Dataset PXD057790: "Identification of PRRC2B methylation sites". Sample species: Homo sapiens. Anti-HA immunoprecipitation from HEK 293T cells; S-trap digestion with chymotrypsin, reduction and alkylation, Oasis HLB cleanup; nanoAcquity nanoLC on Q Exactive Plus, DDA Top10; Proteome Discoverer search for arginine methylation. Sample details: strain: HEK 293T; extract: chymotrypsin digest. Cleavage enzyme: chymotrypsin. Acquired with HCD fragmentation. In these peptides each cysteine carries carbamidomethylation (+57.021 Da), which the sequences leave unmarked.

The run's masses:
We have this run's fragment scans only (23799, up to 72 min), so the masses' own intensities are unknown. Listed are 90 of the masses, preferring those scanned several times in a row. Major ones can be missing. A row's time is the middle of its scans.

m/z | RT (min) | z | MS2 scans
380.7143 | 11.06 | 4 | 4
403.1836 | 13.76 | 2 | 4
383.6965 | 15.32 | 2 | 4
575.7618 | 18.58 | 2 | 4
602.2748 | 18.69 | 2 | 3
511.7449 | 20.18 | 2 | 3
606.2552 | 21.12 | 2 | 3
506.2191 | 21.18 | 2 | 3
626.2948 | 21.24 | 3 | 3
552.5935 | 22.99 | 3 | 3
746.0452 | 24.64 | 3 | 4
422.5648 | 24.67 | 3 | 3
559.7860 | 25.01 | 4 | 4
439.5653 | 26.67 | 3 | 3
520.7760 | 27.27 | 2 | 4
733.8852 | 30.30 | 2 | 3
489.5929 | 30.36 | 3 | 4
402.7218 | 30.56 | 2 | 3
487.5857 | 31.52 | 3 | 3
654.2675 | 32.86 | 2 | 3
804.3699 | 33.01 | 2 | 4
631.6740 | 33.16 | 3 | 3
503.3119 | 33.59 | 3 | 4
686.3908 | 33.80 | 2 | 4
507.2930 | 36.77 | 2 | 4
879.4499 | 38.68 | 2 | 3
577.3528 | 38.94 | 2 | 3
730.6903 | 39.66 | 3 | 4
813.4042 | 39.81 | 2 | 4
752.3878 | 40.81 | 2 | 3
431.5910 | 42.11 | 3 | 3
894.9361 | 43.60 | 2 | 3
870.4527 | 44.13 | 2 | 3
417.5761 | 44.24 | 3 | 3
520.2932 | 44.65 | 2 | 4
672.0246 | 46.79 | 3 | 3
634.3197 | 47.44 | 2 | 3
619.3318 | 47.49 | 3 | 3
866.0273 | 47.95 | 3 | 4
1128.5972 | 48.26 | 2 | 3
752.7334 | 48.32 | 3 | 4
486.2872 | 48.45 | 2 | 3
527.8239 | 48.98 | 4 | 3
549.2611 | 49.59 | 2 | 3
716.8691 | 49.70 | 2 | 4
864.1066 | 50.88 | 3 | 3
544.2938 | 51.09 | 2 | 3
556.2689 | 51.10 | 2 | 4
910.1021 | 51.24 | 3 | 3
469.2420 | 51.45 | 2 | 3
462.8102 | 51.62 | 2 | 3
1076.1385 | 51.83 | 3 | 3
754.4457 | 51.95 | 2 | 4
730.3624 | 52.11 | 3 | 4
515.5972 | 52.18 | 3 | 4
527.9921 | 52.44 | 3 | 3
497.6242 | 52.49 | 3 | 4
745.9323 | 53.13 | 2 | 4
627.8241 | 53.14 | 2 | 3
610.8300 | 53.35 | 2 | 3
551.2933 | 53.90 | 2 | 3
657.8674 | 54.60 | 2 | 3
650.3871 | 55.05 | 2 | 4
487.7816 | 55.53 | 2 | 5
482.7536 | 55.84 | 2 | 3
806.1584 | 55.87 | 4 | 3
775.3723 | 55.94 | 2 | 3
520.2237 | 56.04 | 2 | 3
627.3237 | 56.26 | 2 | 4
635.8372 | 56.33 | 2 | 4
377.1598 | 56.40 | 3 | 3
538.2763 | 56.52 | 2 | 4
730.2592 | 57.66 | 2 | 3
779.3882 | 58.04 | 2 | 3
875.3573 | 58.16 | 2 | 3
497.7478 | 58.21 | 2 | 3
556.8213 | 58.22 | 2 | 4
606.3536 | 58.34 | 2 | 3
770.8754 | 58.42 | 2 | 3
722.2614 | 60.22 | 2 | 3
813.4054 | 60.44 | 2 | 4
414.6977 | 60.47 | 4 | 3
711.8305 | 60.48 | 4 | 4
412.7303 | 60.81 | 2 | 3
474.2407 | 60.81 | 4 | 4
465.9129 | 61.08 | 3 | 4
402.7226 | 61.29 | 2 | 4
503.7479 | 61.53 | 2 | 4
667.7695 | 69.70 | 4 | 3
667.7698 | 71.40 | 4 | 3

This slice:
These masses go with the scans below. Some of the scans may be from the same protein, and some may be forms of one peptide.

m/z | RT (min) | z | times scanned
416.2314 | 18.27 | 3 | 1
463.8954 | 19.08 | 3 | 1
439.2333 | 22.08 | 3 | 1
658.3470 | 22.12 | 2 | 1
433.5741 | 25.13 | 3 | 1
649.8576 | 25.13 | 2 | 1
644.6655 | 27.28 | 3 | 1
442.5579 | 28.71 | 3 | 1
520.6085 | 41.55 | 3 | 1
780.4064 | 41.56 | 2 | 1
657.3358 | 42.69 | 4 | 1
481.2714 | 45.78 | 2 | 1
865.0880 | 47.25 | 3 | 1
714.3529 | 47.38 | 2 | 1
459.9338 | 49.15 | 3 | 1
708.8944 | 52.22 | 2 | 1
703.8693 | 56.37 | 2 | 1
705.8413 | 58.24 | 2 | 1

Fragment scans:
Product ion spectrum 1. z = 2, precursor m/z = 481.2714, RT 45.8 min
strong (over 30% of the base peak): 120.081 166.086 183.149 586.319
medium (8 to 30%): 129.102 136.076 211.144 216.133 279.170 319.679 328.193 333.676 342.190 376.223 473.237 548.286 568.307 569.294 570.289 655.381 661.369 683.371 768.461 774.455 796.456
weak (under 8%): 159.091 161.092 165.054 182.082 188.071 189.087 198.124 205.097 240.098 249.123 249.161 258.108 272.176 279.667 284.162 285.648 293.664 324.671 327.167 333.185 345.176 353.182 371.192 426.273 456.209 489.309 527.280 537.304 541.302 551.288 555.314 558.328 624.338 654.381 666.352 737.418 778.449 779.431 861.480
Peak annotations:
166.086 → y1 +F
279.170 → y2 +I
376.223 → y3 +P
489.309 → y4 +L
216.133 → b2 +SK
345.176 → b3 +E
473.237 → b4 +Q
586.319 → b5 +L
293.664 → b5²⁺
683.371 → b6 +P
342.190 → b6²⁺
796.456 → b7 +I
198.124 → b2-H2O
327.167 → b3-H2O
456.209 → b4-NH3
568.307 → b5-H2O
569.294 → b5-NH3
666.352 → b6-NH3
333.185 → b6-H2O²⁺
333.676 → b6-NH3²⁺
778.449 → b7-H2O
779.431 → b7-NH3
558.328 → a5
655.381 → a6
768.461 → a7
183.149 → LP-CO internal
211.144 → LP internal
240.098 → EQ-H2O internal
258.108 → EQ internal
353.182 → EQL-H2O internal
371.192 → EQL internal
120.081 → immonium F
Likeliest peptide: SKEQLPIF (high)
Source protein: Transcription factor A, mitochondrial (TFAM, Q00059)

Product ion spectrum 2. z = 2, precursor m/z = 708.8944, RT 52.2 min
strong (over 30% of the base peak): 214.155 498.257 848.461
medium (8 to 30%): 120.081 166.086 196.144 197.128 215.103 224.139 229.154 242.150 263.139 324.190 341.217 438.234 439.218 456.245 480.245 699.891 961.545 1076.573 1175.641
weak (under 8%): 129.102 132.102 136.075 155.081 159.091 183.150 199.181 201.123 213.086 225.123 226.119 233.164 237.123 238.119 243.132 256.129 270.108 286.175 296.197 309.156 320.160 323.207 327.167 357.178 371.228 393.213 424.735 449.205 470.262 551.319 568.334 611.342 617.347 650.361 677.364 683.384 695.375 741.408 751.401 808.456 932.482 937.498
Peak annotations:
166.086 → y1 +F
237.123 → y2 +A
650.361 → y6
848.461 → y8 +PT
424.735 → y8²⁺
961.545 → y9 +L
1076.573 → y10 +D
1175.641 → y11 +V
242.150 → b2 +QL
341.217 → b3 +V
456.245 → b4 +D
224.139 → b2-H2O
225.123 → b2-NH3
323.207 → b3-H2O
324.190 → b3-NH3
438.234 → b4-H2O
439.218 → b4-NH3
551.319 → b5-H2O
617.347 → b12-H2O²⁺
214.155 → a2
699.891 → p-H2O²⁺
201.123 → SI internal
215.103 → VD internal
238.119 → PTG-H2O internal
256.129 → PTG internal
120.081 → immonium F
Likeliest peptide: QLVDLPTGRSIAF (very high)
Source protein: WD repeat-containing protein 11 (WDR11, Q9BZH6)

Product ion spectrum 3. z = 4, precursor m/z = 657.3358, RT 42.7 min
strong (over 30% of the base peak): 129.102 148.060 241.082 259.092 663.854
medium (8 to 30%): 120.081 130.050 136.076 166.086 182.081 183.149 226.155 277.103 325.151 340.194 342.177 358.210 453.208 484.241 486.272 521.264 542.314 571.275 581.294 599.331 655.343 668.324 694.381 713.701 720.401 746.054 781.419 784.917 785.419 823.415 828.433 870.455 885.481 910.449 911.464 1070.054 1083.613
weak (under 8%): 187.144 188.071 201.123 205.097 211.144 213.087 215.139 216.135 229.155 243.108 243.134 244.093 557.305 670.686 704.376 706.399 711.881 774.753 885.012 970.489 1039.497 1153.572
Peak annotations:
148.060 → y1 +E
277.103 → y2 +E
970.489 → y8
358.210 → b4
486.272 → b6 +GA
557.305 → b7 +A
1083.613 → b12
542.314 → b12²⁺
599.331 → b13²⁺ +N
663.854 → b14²⁺ +E
720.401 → b15²⁺ +L
784.917 → b16²⁺ +E
828.433 → b17²⁺ +S
670.686 → b20³⁺ +PKE
1070.054 → b21²⁺ +E
713.701 → b21³⁺
746.054 → b22³⁺ +P
130.050 → y1-H2O
259.092 → y2-H2O
1039.497 → y9-H2O
340.194 → b4-H2O
655.343 → b14-NH3²⁺
711.881 → b15-NH3²⁺
183.149 → PI-CO internal
211.144 → PI internal
215.139 → EL-CO internal
216.135 → SK internal
226.155 → PK internal
243.134 → EL internal
244.093 → NE internal
484.241 → PKEE internal
581.294 → PKEEP internal
694.381 → PKEEPI internal
785.419 → b16²⁺ isotope
Likeliest peptide: ASKAGAAGKDLLNELESPKEEPIEE selected as M+1 (very high)
Source protein: WD repeat-containing protein 11 (WDR11, Q9BZH6)

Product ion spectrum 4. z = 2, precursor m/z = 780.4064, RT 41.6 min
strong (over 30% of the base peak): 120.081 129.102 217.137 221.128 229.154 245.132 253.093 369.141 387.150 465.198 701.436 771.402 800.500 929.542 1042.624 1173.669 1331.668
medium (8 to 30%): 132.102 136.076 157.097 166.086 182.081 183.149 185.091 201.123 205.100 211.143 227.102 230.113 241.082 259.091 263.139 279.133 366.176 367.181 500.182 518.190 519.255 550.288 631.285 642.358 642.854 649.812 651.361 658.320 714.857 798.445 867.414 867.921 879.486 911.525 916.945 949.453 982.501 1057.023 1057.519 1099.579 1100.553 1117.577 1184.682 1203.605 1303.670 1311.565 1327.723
Peak annotations:
132.102 → y1 +L
701.436 → y6
800.500 → y7 +V
929.542 → y8 +E
1042.624 → y9 +I
1173.669 → y10 +M
651.361 → y11²⁺ +Q
259.091 → b2 +EE
387.150 → b3 +Q
518.190 → b4 +M
631.285 → b5 +I
658.320 → b11²⁺
714.857 → b12²⁺ +L
911.525 → y8-H2O
642.358 → y11-H2O²⁺
642.854 → y11-NH3²⁺
241.082 → b2-H2O
369.141 → b3-H2O
500.182 → b4-H2O
649.812 → b11-NH3²⁺
771.402 → p-H2O²⁺
Likeliest peptide: EEQMIEVGRKDLL (very high)
Source protein: Transcription factor A, mitochondrial (TFAM, Q00059)

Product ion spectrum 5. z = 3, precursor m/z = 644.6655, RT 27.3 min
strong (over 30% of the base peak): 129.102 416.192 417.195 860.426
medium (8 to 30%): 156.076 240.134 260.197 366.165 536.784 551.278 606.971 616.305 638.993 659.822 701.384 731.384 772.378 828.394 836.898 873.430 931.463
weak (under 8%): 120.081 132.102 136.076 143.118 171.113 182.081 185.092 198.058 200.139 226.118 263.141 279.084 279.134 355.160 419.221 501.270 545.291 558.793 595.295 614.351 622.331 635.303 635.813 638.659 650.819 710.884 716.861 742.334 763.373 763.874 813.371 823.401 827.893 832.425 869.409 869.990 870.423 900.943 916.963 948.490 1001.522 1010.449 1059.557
Peak annotations:
132.102 → y1 +L
260.197 → y2 +K
614.351 → y5 +PQE
701.384 → y6 +S
873.430 → y8 +GD
1001.522 → y9 +K
501.270 → y9²⁺
536.784 → y10²⁺ +A
916.963 → y16²⁺
171.113 → b2 +VA
731.384 → b6
860.426 → b7 +E
931.463 → b8 +A
1059.557 → b9 +K
558.793 → b10²⁺ +G
616.305 → b11²⁺ +D
659.822 → b12²⁺ +S
772.378 → b14²⁺ +PQ
836.898 → b15²⁺ +E
900.943 → b16²⁺ +K
650.819 → b12-H2O²⁺
763.373 → b14-H2O²⁺
827.893 → b15-H2O²⁺
828.394 → b15-NH3²⁺
143.118 → a2
638.659 → p-H2O³⁺
638.993 → p-NH3³⁺
355.160 → PQE internal
120.081 → immonium F
763.874 → b14-H2O²⁺ isotope
Likeliest peptide: VAERFQEAKGDSPQEKL (very high)
Source protein: Transcription factor A, mitochondrial (TFAM, Q00059)

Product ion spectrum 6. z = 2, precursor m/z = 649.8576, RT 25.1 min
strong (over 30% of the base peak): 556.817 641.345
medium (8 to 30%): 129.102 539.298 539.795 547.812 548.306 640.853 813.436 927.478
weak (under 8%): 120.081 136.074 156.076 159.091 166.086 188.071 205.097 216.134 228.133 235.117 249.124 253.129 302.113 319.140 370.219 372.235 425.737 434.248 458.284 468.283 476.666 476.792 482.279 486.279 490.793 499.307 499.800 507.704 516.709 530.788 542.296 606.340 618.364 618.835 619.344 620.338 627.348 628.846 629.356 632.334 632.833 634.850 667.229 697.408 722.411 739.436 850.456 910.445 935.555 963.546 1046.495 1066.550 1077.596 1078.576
Peak annotations:
205.097 → y1 +W
319.140 → y2 +N
813.436 → y6
927.478 → y7 +N
542.296 → y8²⁺ +R
606.340 → y9²⁺ +K
216.134 → b2 +SK
372.235 → b3 +R
486.279 → b4 +N
739.436 → b6 +PR
370.219 → b6²⁺
434.248 → b7²⁺ +Q
490.793 → b8²⁺ +I
547.812 → b9²⁺ +N
302.113 → y2-NH3
910.445 → y7-NH3
1066.550 → y8-NH3
722.411 → b6-NH3
850.456 → b7-NH3
425.737 → b7-NH3²⁺
963.546 → b8-NH3
482.279 → b8-NH3²⁺
1077.596 → b9-NH3
539.298 → b9-NH3²⁺
458.284 → a4
640.853 → p-H2O²⁺
641.345 → p-NH3²⁺
228.133 → IN internal
159.091 → immonium W
539.795 → b9-NH3²⁺ isotope
Likeliest peptide: SKRNPRQINW (very high)
Source protein: Large ribosomal subunit protein eL24 (RPL24, P83731)

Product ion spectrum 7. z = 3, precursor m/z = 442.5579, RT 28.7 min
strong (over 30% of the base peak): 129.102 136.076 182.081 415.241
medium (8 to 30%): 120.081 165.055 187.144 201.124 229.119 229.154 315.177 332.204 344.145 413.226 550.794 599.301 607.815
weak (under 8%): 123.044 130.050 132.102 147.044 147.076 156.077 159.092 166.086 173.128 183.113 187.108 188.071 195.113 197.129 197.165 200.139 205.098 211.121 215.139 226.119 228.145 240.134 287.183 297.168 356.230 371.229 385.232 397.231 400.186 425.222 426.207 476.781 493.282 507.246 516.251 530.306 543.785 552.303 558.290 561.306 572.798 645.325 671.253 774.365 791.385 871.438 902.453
Peak annotations:
182.081 → y1 +Y
552.303 → y4 +KEL
356.230 → b3 +KNL
558.290 → b5 +SD
645.325 → b6 +S
774.365 → b7 +E
902.453 → b8 +K
516.251 → b9²⁺ +E
572.798 → b10²⁺ +L
226.119 → b2-NH3
507.246 → b9-H2O²⁺
136.076 → immonium Y
Likeliest peptide: KNLSDSEKELY (very high)
Source protein: Transcription factor A, mitochondrial (TFAM, Q00059)

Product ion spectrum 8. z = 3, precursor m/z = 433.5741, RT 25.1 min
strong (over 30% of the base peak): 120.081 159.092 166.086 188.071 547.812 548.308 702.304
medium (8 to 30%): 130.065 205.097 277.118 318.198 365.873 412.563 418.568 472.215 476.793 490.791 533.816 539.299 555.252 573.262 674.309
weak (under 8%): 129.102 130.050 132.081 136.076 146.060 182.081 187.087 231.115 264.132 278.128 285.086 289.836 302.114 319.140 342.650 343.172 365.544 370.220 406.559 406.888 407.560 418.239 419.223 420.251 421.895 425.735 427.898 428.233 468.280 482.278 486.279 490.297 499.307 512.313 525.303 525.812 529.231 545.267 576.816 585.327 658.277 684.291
The same neutral mass as scan 6, in a different charge state and at about the same time. The peaks in common include that scan's b4, b6²⁺, b8²⁺, b9²⁺, y1 and y2.
Peak annotations:
205.097 → y1 +W
319.140 → y2 +N
486.279 → b4
370.220 → b6²⁺ +PR
490.791 → b8²⁺ +QI
547.812 → b9²⁺ +N
187.087 → y1-H2O
302.114 → y2-NH3
425.735 → b7-NH3²⁺
482.278 → b8-NH3²⁺
539.299 → b9-NH3²⁺
427.898 → p-NH3³⁺
159.092 → immonium W
428.233 → p-NH3³⁺ isotope
Likeliest peptide: SKRNPRQINW (high)
Source protein: Large ribosomal subunit protein eL24 (RPL24, P83731)

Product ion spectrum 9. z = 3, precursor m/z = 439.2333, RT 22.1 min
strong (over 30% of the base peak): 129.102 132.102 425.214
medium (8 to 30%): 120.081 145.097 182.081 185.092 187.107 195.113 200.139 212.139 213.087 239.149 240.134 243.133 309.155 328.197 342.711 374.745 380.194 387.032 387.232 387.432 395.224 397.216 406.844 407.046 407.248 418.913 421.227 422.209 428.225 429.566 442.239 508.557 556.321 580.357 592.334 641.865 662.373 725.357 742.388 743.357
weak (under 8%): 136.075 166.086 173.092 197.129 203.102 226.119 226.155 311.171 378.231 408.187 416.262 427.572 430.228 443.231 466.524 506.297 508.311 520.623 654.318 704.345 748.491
Peak annotations:
132.102 → y1 +L
662.373 → y6
200.139 → b2 +KA
328.197 → b3 +Q
442.239 → b4 +N
654.318 → b6 +PD
725.357 → b7 +A
243.133 → y2-H2O
380.194 → y7-H2O²⁺
311.171 → b3-NH3
425.214 → b4-NH3
Likeliest peptide: KAQNPDAKTTEL (very high)
Source protein: Transcription factor A, mitochondrial (TFAM, Q00059)

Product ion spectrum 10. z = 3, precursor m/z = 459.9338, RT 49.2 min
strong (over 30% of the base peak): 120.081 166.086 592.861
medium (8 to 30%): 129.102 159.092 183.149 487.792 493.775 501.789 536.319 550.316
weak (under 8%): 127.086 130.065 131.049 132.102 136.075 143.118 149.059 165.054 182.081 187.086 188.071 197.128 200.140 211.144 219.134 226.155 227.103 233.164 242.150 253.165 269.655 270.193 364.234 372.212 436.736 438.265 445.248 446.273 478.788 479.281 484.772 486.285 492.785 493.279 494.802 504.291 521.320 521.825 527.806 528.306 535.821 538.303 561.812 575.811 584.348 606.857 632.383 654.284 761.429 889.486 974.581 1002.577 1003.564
Against scan 1, the neutral mass is about 416.25 Da heavier. Shared peaks include that scan's y1. Moved by the same mass, divided by the ion's charge: scan 1's b2 to 632.383 (b5 here), b3 to 761.429 (b6 here), b4 to 889.486 (b7 here), b5 to 1002.577 (b8 here), b5²⁺ to 501.789 (b8²⁺ here).
Peak annotations:
166.086 → y1 +F
270.193 → b2 +LR
504.291 → b4 +FS
632.383 → b5 +K
761.429 → b6 +E
889.486 → b7 +Q
445.248 → b7²⁺
1002.577 → b8 +L
501.789 → b8²⁺
550.316 → b9²⁺ +P
606.857 → b10²⁺ +I
253.165 → b2-NH3
127.086 → b2-NH3²⁺
486.285 → b4-H2O
372.212 → b6-H2O²⁺
436.736 → b7-NH3²⁺
492.785 → b8-H2O²⁺
493.279 → b8-NH3²⁺
974.581 → a8
183.149 → LP-CO internal
211.144 → LP internal
242.150 → QL internal
120.081 → immonium F
Likeliest peptide: LRFSKEQLPIF (very high)
Source protein: Transcription factor A, mitochondrial (TFAM, Q00059)

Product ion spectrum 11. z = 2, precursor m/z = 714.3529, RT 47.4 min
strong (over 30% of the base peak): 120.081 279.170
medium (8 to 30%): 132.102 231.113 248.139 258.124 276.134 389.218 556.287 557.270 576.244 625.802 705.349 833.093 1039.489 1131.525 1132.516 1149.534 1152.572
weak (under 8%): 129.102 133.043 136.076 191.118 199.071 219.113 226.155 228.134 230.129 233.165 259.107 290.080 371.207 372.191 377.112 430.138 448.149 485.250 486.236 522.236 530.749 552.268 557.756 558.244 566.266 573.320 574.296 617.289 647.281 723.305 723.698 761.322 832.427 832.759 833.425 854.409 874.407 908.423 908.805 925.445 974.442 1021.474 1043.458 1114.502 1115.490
Peak annotations:
132.102 → y1 +L
279.170 → y2 +F
854.409 → y7
925.445 → y8 +A
1039.489 → y9 +N
1152.572 → y10 +L
276.134 → b2 +QF
389.218 → b3 +L
574.296 → b5 +NA
1149.534 → b10
908.423 → y8-NH3
1021.474 → y9-H2O
258.124 → b2-H2O
259.107 → b2-NH3
371.207 → b3-H2O
372.191 → b3-NH3
485.250 → b4-H2O
486.236 → b4-NH3
556.287 → b5-H2O
557.270 → b5-NH3
974.442 → b8-NH3
530.749 → b9-H2O²⁺
1131.525 → b10-H2O
1132.516 → b10-NH3
566.266 → b10-H2O²⁺
248.139 → a2
705.349 → p-H2O²⁺
191.118 → AF-CO internal
219.113 → AF internal
228.134 → LN internal
290.080 → CE internal
377.112 → CES internal
448.149 → CESA internal
120.081 → immonium F
133.043 → immonium C(cam)
Likeliest peptide: QFLNAKCESAFL (very high)
Source protein: Large ribosomal subunit protein eL24 (RPL24, P83731)

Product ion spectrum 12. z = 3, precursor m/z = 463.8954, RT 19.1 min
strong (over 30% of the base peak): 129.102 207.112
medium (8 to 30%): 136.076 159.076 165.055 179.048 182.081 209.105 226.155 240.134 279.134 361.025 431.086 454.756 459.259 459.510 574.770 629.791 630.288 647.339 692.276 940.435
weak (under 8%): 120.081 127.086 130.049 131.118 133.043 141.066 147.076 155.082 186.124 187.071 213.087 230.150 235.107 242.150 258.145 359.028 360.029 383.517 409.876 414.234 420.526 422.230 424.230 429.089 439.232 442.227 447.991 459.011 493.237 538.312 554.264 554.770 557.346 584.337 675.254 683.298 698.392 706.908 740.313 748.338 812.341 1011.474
Peak annotations:
182.081 → y1 +Y
439.232 → y3 +TR
683.298 → y5 +DE
812.341 → y6 +E
940.435 → y7 +K
1011.474 → y8 +A
574.770 → y9²⁺ +H
383.517 → y9³⁺
242.150 → b2 +IQ
629.791 → y10-H2O²⁺
630.288 → y10-NH3²⁺
136.076 → immonium Y
Likeliest peptide: IQHAKEDETRY (very high)
Source protein: Transcription factor A, mitochondrial (TFAM, Q00059)

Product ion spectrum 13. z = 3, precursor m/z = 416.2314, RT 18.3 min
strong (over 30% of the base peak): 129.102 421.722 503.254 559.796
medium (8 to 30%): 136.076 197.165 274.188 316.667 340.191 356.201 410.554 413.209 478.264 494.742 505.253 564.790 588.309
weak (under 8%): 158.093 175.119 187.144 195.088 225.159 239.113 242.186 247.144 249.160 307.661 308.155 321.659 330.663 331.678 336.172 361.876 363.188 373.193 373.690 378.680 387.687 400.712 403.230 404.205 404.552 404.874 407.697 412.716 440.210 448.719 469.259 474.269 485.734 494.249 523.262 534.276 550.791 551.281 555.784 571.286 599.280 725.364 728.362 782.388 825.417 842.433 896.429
Peak annotations:
373.193 → y6²⁺
842.433 → y7 +P
421.722 → y7²⁺
503.254 → y8²⁺ +Y
559.796 → y9²⁺ +I
242.186 → b2 +KI
534.276 → y4-NH3
336.172 → y5-NH3²⁺
728.362 → y6-NH3
825.417 → y7-NH3
413.209 → y7-NH3²⁺
494.742 → y8-NH3²⁺
551.281 → y9-NH3²⁺
225.159 → b2-NH3
410.554 → p-NH3³⁺
195.088 → GH internal
136.076 → immonium Y
Likeliest peptide: KIYPGHGRRY (high)
Source protein: Large ribosomal subunit protein eL24 (RPL24, P83731)

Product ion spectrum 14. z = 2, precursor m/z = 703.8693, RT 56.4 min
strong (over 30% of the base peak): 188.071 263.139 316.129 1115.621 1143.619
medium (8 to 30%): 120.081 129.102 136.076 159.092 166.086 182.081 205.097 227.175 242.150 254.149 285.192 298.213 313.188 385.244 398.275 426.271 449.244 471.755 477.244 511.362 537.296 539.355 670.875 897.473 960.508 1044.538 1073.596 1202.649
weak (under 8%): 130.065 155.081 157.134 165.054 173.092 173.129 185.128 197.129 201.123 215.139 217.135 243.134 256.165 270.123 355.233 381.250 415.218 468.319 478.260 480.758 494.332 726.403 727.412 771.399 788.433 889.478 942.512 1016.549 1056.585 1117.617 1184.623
Peak annotations:
205.097 → y1 +W
477.244 → b4
788.433 → b7 +PTI
889.478 → b8 +T
960.508 → b9 +A
480.758 → b9²⁺
1073.596 → b10 +L
537.296 → b10²⁺
1202.649 → b11 +E
316.129 → y2-H2O
771.399 → b7-NH3
942.512 → b9-H2O
471.755 → b9-H2O²⁺
1056.585 → b10-NH3
1184.623 → b11-H2O
415.218 → TALE internal
120.081 → immonium F
159.092 → immonium W
Likeliest peptide: SKNFPTITALEW (very high)
Source protein: WD repeat-containing protein 11 (WDR11, Q9BZH6)

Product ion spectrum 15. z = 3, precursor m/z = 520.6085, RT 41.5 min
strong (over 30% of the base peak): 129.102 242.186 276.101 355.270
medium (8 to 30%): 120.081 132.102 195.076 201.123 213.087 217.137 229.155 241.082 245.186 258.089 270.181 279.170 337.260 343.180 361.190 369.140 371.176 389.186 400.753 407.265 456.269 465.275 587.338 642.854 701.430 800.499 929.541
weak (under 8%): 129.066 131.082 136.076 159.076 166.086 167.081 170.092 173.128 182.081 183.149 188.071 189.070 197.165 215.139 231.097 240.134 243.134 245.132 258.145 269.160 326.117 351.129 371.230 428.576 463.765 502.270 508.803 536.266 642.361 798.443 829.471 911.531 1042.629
Same neutral mass as scan 4, in a different charge state and at about the same time. Recurring here: that scan's y1, y6, y7, y8 and y9.
Peak annotations:
132.102 → y1 +L
245.186 → y2 +L
701.430 → y6
800.499 → y7 +V
400.753 → y7²⁺
929.541 → y8 +E
465.275 → y8²⁺
1042.629 → y9 +I
587.338 → y10²⁺ +M
911.531 → y8-H2O
456.269 → y8-H2O²⁺
642.361 → y11-H2O²⁺
642.854 → y11-NH3²⁺
241.082 → b2-H2O
369.140 → b3-H2O
231.097 → a2
Likeliest peptide: EEQMIEVGRKDLL (very high)
Source protein: Transcription factor A, mitochondrial (TFAM, Q00059)

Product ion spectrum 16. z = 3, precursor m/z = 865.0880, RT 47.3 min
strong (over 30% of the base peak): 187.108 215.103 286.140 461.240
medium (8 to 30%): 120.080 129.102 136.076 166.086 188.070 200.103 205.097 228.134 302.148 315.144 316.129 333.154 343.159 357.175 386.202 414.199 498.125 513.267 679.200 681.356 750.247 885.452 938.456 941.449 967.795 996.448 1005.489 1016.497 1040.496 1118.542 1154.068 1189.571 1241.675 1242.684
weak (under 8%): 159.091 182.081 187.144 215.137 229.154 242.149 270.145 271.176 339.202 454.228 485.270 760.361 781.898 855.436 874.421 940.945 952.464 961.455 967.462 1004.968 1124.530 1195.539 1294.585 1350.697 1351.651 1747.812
Peak annotations:
205.097 → y1 +W
333.154 → y2 +Q
885.452 → y7
1350.697 → y11
940.945 → y15²⁺
1004.968 → y16²⁺ +Q
1040.496 → y17²⁺ +A
1118.542 → y19²⁺ +GV
1154.068 → y20²⁺ +A
1189.571 → y21²⁺ +A
215.103 → b2 +DV
286.140 → b3 +A
357.175 → b4 +A
414.199 → b5 +G
513.267 → b6 +V
315.144 → y2-H2O
316.129 → y2-NH3
996.448 → y16-NH3²⁺
187.108 → a2
386.202 → a5
485.270 → a6
200.103 → AQ internal
228.134 → VQ internal
242.149 → IQ internal
339.202 → PIQ internal
343.159 → QDV internal
454.228 → PIQD internal
681.356 → PIQDVQ internal
159.091 → immonium W
941.449 → y15²⁺ isotope
Likeliest peptide: DVAAGVAQCEIQEHAKPIQDVQW selected as M+1 (very high)
Source protein: WD repeat-containing protein 11 (WDR11, Q9BZH6)

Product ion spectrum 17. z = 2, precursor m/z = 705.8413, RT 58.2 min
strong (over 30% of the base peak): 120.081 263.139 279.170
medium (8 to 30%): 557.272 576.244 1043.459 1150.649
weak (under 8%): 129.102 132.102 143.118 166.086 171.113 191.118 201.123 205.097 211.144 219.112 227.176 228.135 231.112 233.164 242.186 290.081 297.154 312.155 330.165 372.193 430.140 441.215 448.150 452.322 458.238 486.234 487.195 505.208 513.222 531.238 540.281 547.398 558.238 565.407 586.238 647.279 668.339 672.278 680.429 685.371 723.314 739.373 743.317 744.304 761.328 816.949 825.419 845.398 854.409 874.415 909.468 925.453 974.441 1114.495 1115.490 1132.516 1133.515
Compared with scan 11, this peptide measures about 17.02 Da lighter. Recurring here: that scan's y1, y2, y7 and y8. Moved by the same mass: that scan's b3 to 372.193, b5 to 557.272, b10 to 1132.516.
Peak annotations:
132.102 → y1 +L
279.170 → y2 +F
854.409 → y7
925.453 → y8 +A
372.193 → b3 +(pyro)-QFL
486.234 → b4 +N
557.272 → b5 +A
685.371 → b6 +K
845.398 → b7 +C
974.441 → b8 +E
531.238 → b9²⁺ +S
1132.516 → b10 +A
668.339 → b6-NH3
1043.459 → b9-H2O
1114.495 → b10-H2O
1115.490 → b10-NH3
558.238 → b10-NH3²⁺
231.112 → a2
458.238 → a4
191.118 → AF-CO internal
219.112 → AF internal
228.135 → LN internal
290.081 → CE internal
448.150 → CESA internal
505.208 → KCES internal
120.081 → immonium F
1133.515 → b10 isotope
Likeliest peptide: (pyro)-QFLNAKCESAFL (very high)
Source protein: Large ribosomal subunit protein eL24 (RPL24, P83731)

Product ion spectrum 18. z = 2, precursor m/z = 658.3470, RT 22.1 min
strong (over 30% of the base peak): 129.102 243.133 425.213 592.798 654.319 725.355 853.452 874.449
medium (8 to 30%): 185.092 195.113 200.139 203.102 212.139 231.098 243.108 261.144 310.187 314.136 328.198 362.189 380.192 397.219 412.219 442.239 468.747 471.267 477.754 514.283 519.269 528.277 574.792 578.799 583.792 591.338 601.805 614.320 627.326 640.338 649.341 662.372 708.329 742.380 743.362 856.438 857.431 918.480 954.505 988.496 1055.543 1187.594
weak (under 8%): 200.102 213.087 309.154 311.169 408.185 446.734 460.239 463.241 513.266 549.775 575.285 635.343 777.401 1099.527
Same neutral mass as scan 9, in a different charge state and at about the same time. Recurring here: that scan's b2, b3, b4, b6, b7 and y6.
Peak annotations:
261.144 → y2 +EL
362.189 → y3 +T
463.241 → y4 +T
591.338 → y5 +K
662.372 → y6 +A
777.401 → y7 +D
874.449 → y8 +P
988.496 → y9 +N
1187.594 → y11 +AQ
200.139 → b2 +KA
328.198 → b3 +Q
442.239 → b4 +N
654.319 → b6 +PD
725.355 → b7 +A
853.452 → b8 +K
954.505 → b9 +T
477.754 → b9²⁺
1055.543 → b10 +T
528.277 → b10²⁺
592.798 → b11²⁺ +E
243.133 → y2-H2O
380.192 → y7-H2O²⁺
856.438 → y8-H2O
857.431 → y8-NH3
1099.527 → y10-NH3
549.775 → y10-H2O²⁺
310.187 → b3-H2O
311.169 → b3-NH3
425.213 → b4-NH3
708.329 → b7-NH3
468.747 → b9-H2O²⁺
519.269 → b10-H2O²⁺
583.792 → b11-H2O²⁺
649.341 → p-H2O²⁺
185.092 → PD-CO internal
200.102 → AQ internal
203.102 → TT internal
213.087 → PD internal
231.098 → TE internal
243.108 → QN internal
412.219 → PDAK internal
460.239 → KTTE internal
513.266 → PDAKT internal
Likeliest peptide: KAQNPDAKTTEL (very high)
Source protein: Transcription factor A, mitochondrial (TFAM, Q00059)

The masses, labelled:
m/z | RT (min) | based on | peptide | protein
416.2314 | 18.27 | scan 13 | KIYPGHGRRY | RPL24
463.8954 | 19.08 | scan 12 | IQHAKEDETRY | TFAM
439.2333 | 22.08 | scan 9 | KAQNPDAKTTEL | TFAM
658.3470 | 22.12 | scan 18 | KAQNPDAKTTEL | TFAM
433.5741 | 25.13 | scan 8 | SKRNPRQINW | RPL24
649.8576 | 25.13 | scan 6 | SKRNPRQINW | RPL24
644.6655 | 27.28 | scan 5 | VAERFQEAKGDSPQEKL | TFAM
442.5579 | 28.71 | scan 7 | KNLSDSEKELY | TFAM
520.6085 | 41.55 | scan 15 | EEQMIEVGRKDLL | TFAM
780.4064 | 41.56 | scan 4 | EEQMIEVGRKDLL | TFAM
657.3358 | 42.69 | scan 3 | ASKAGAAGKDLLNELESPKEEPIEE selected as M+1 | WDR11
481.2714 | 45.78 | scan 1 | SKEQLPIF | TFAM
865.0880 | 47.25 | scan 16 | DVAAGVAQCEIQEHAKPIQDVQW selected as M+1 | WDR11
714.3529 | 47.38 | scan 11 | QFLNAKCESAFL | RPL24
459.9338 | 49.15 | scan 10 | LRFSKEQLPIF | TFAM
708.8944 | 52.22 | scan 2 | QLVDLPTGRSIAF | WDR11
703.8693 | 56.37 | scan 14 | SKNFPTITALEW | WDR11
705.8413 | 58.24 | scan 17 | (pyro)-QFLNAKCESAFL | RPL24

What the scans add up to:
- Scans 1, 4, 5, 7, 9, 10, 12, 15 and 18: 7 peptides of Transcription factor A, mitochondrial (TFAM, Q00059). These scans cover residues 58-80, 166-182, 190-211 and 219-231 of its 246 residues.
- Scans 2, 3, 14 and 16: 4 peptides of WD repeat-containing protein 11 (WDR11, Q9BZH6). These scans cover residues 99-121, 548-560, 607-618 and 1200-1224 of its 1224 residues.
- Scans 6, 8, 11, 13 and 17: 3 peptides of Large ribosomal subunit protein eL24 (RPL24, P83731). These scans cover residues 12-21 and 30-51 of its 157 residues.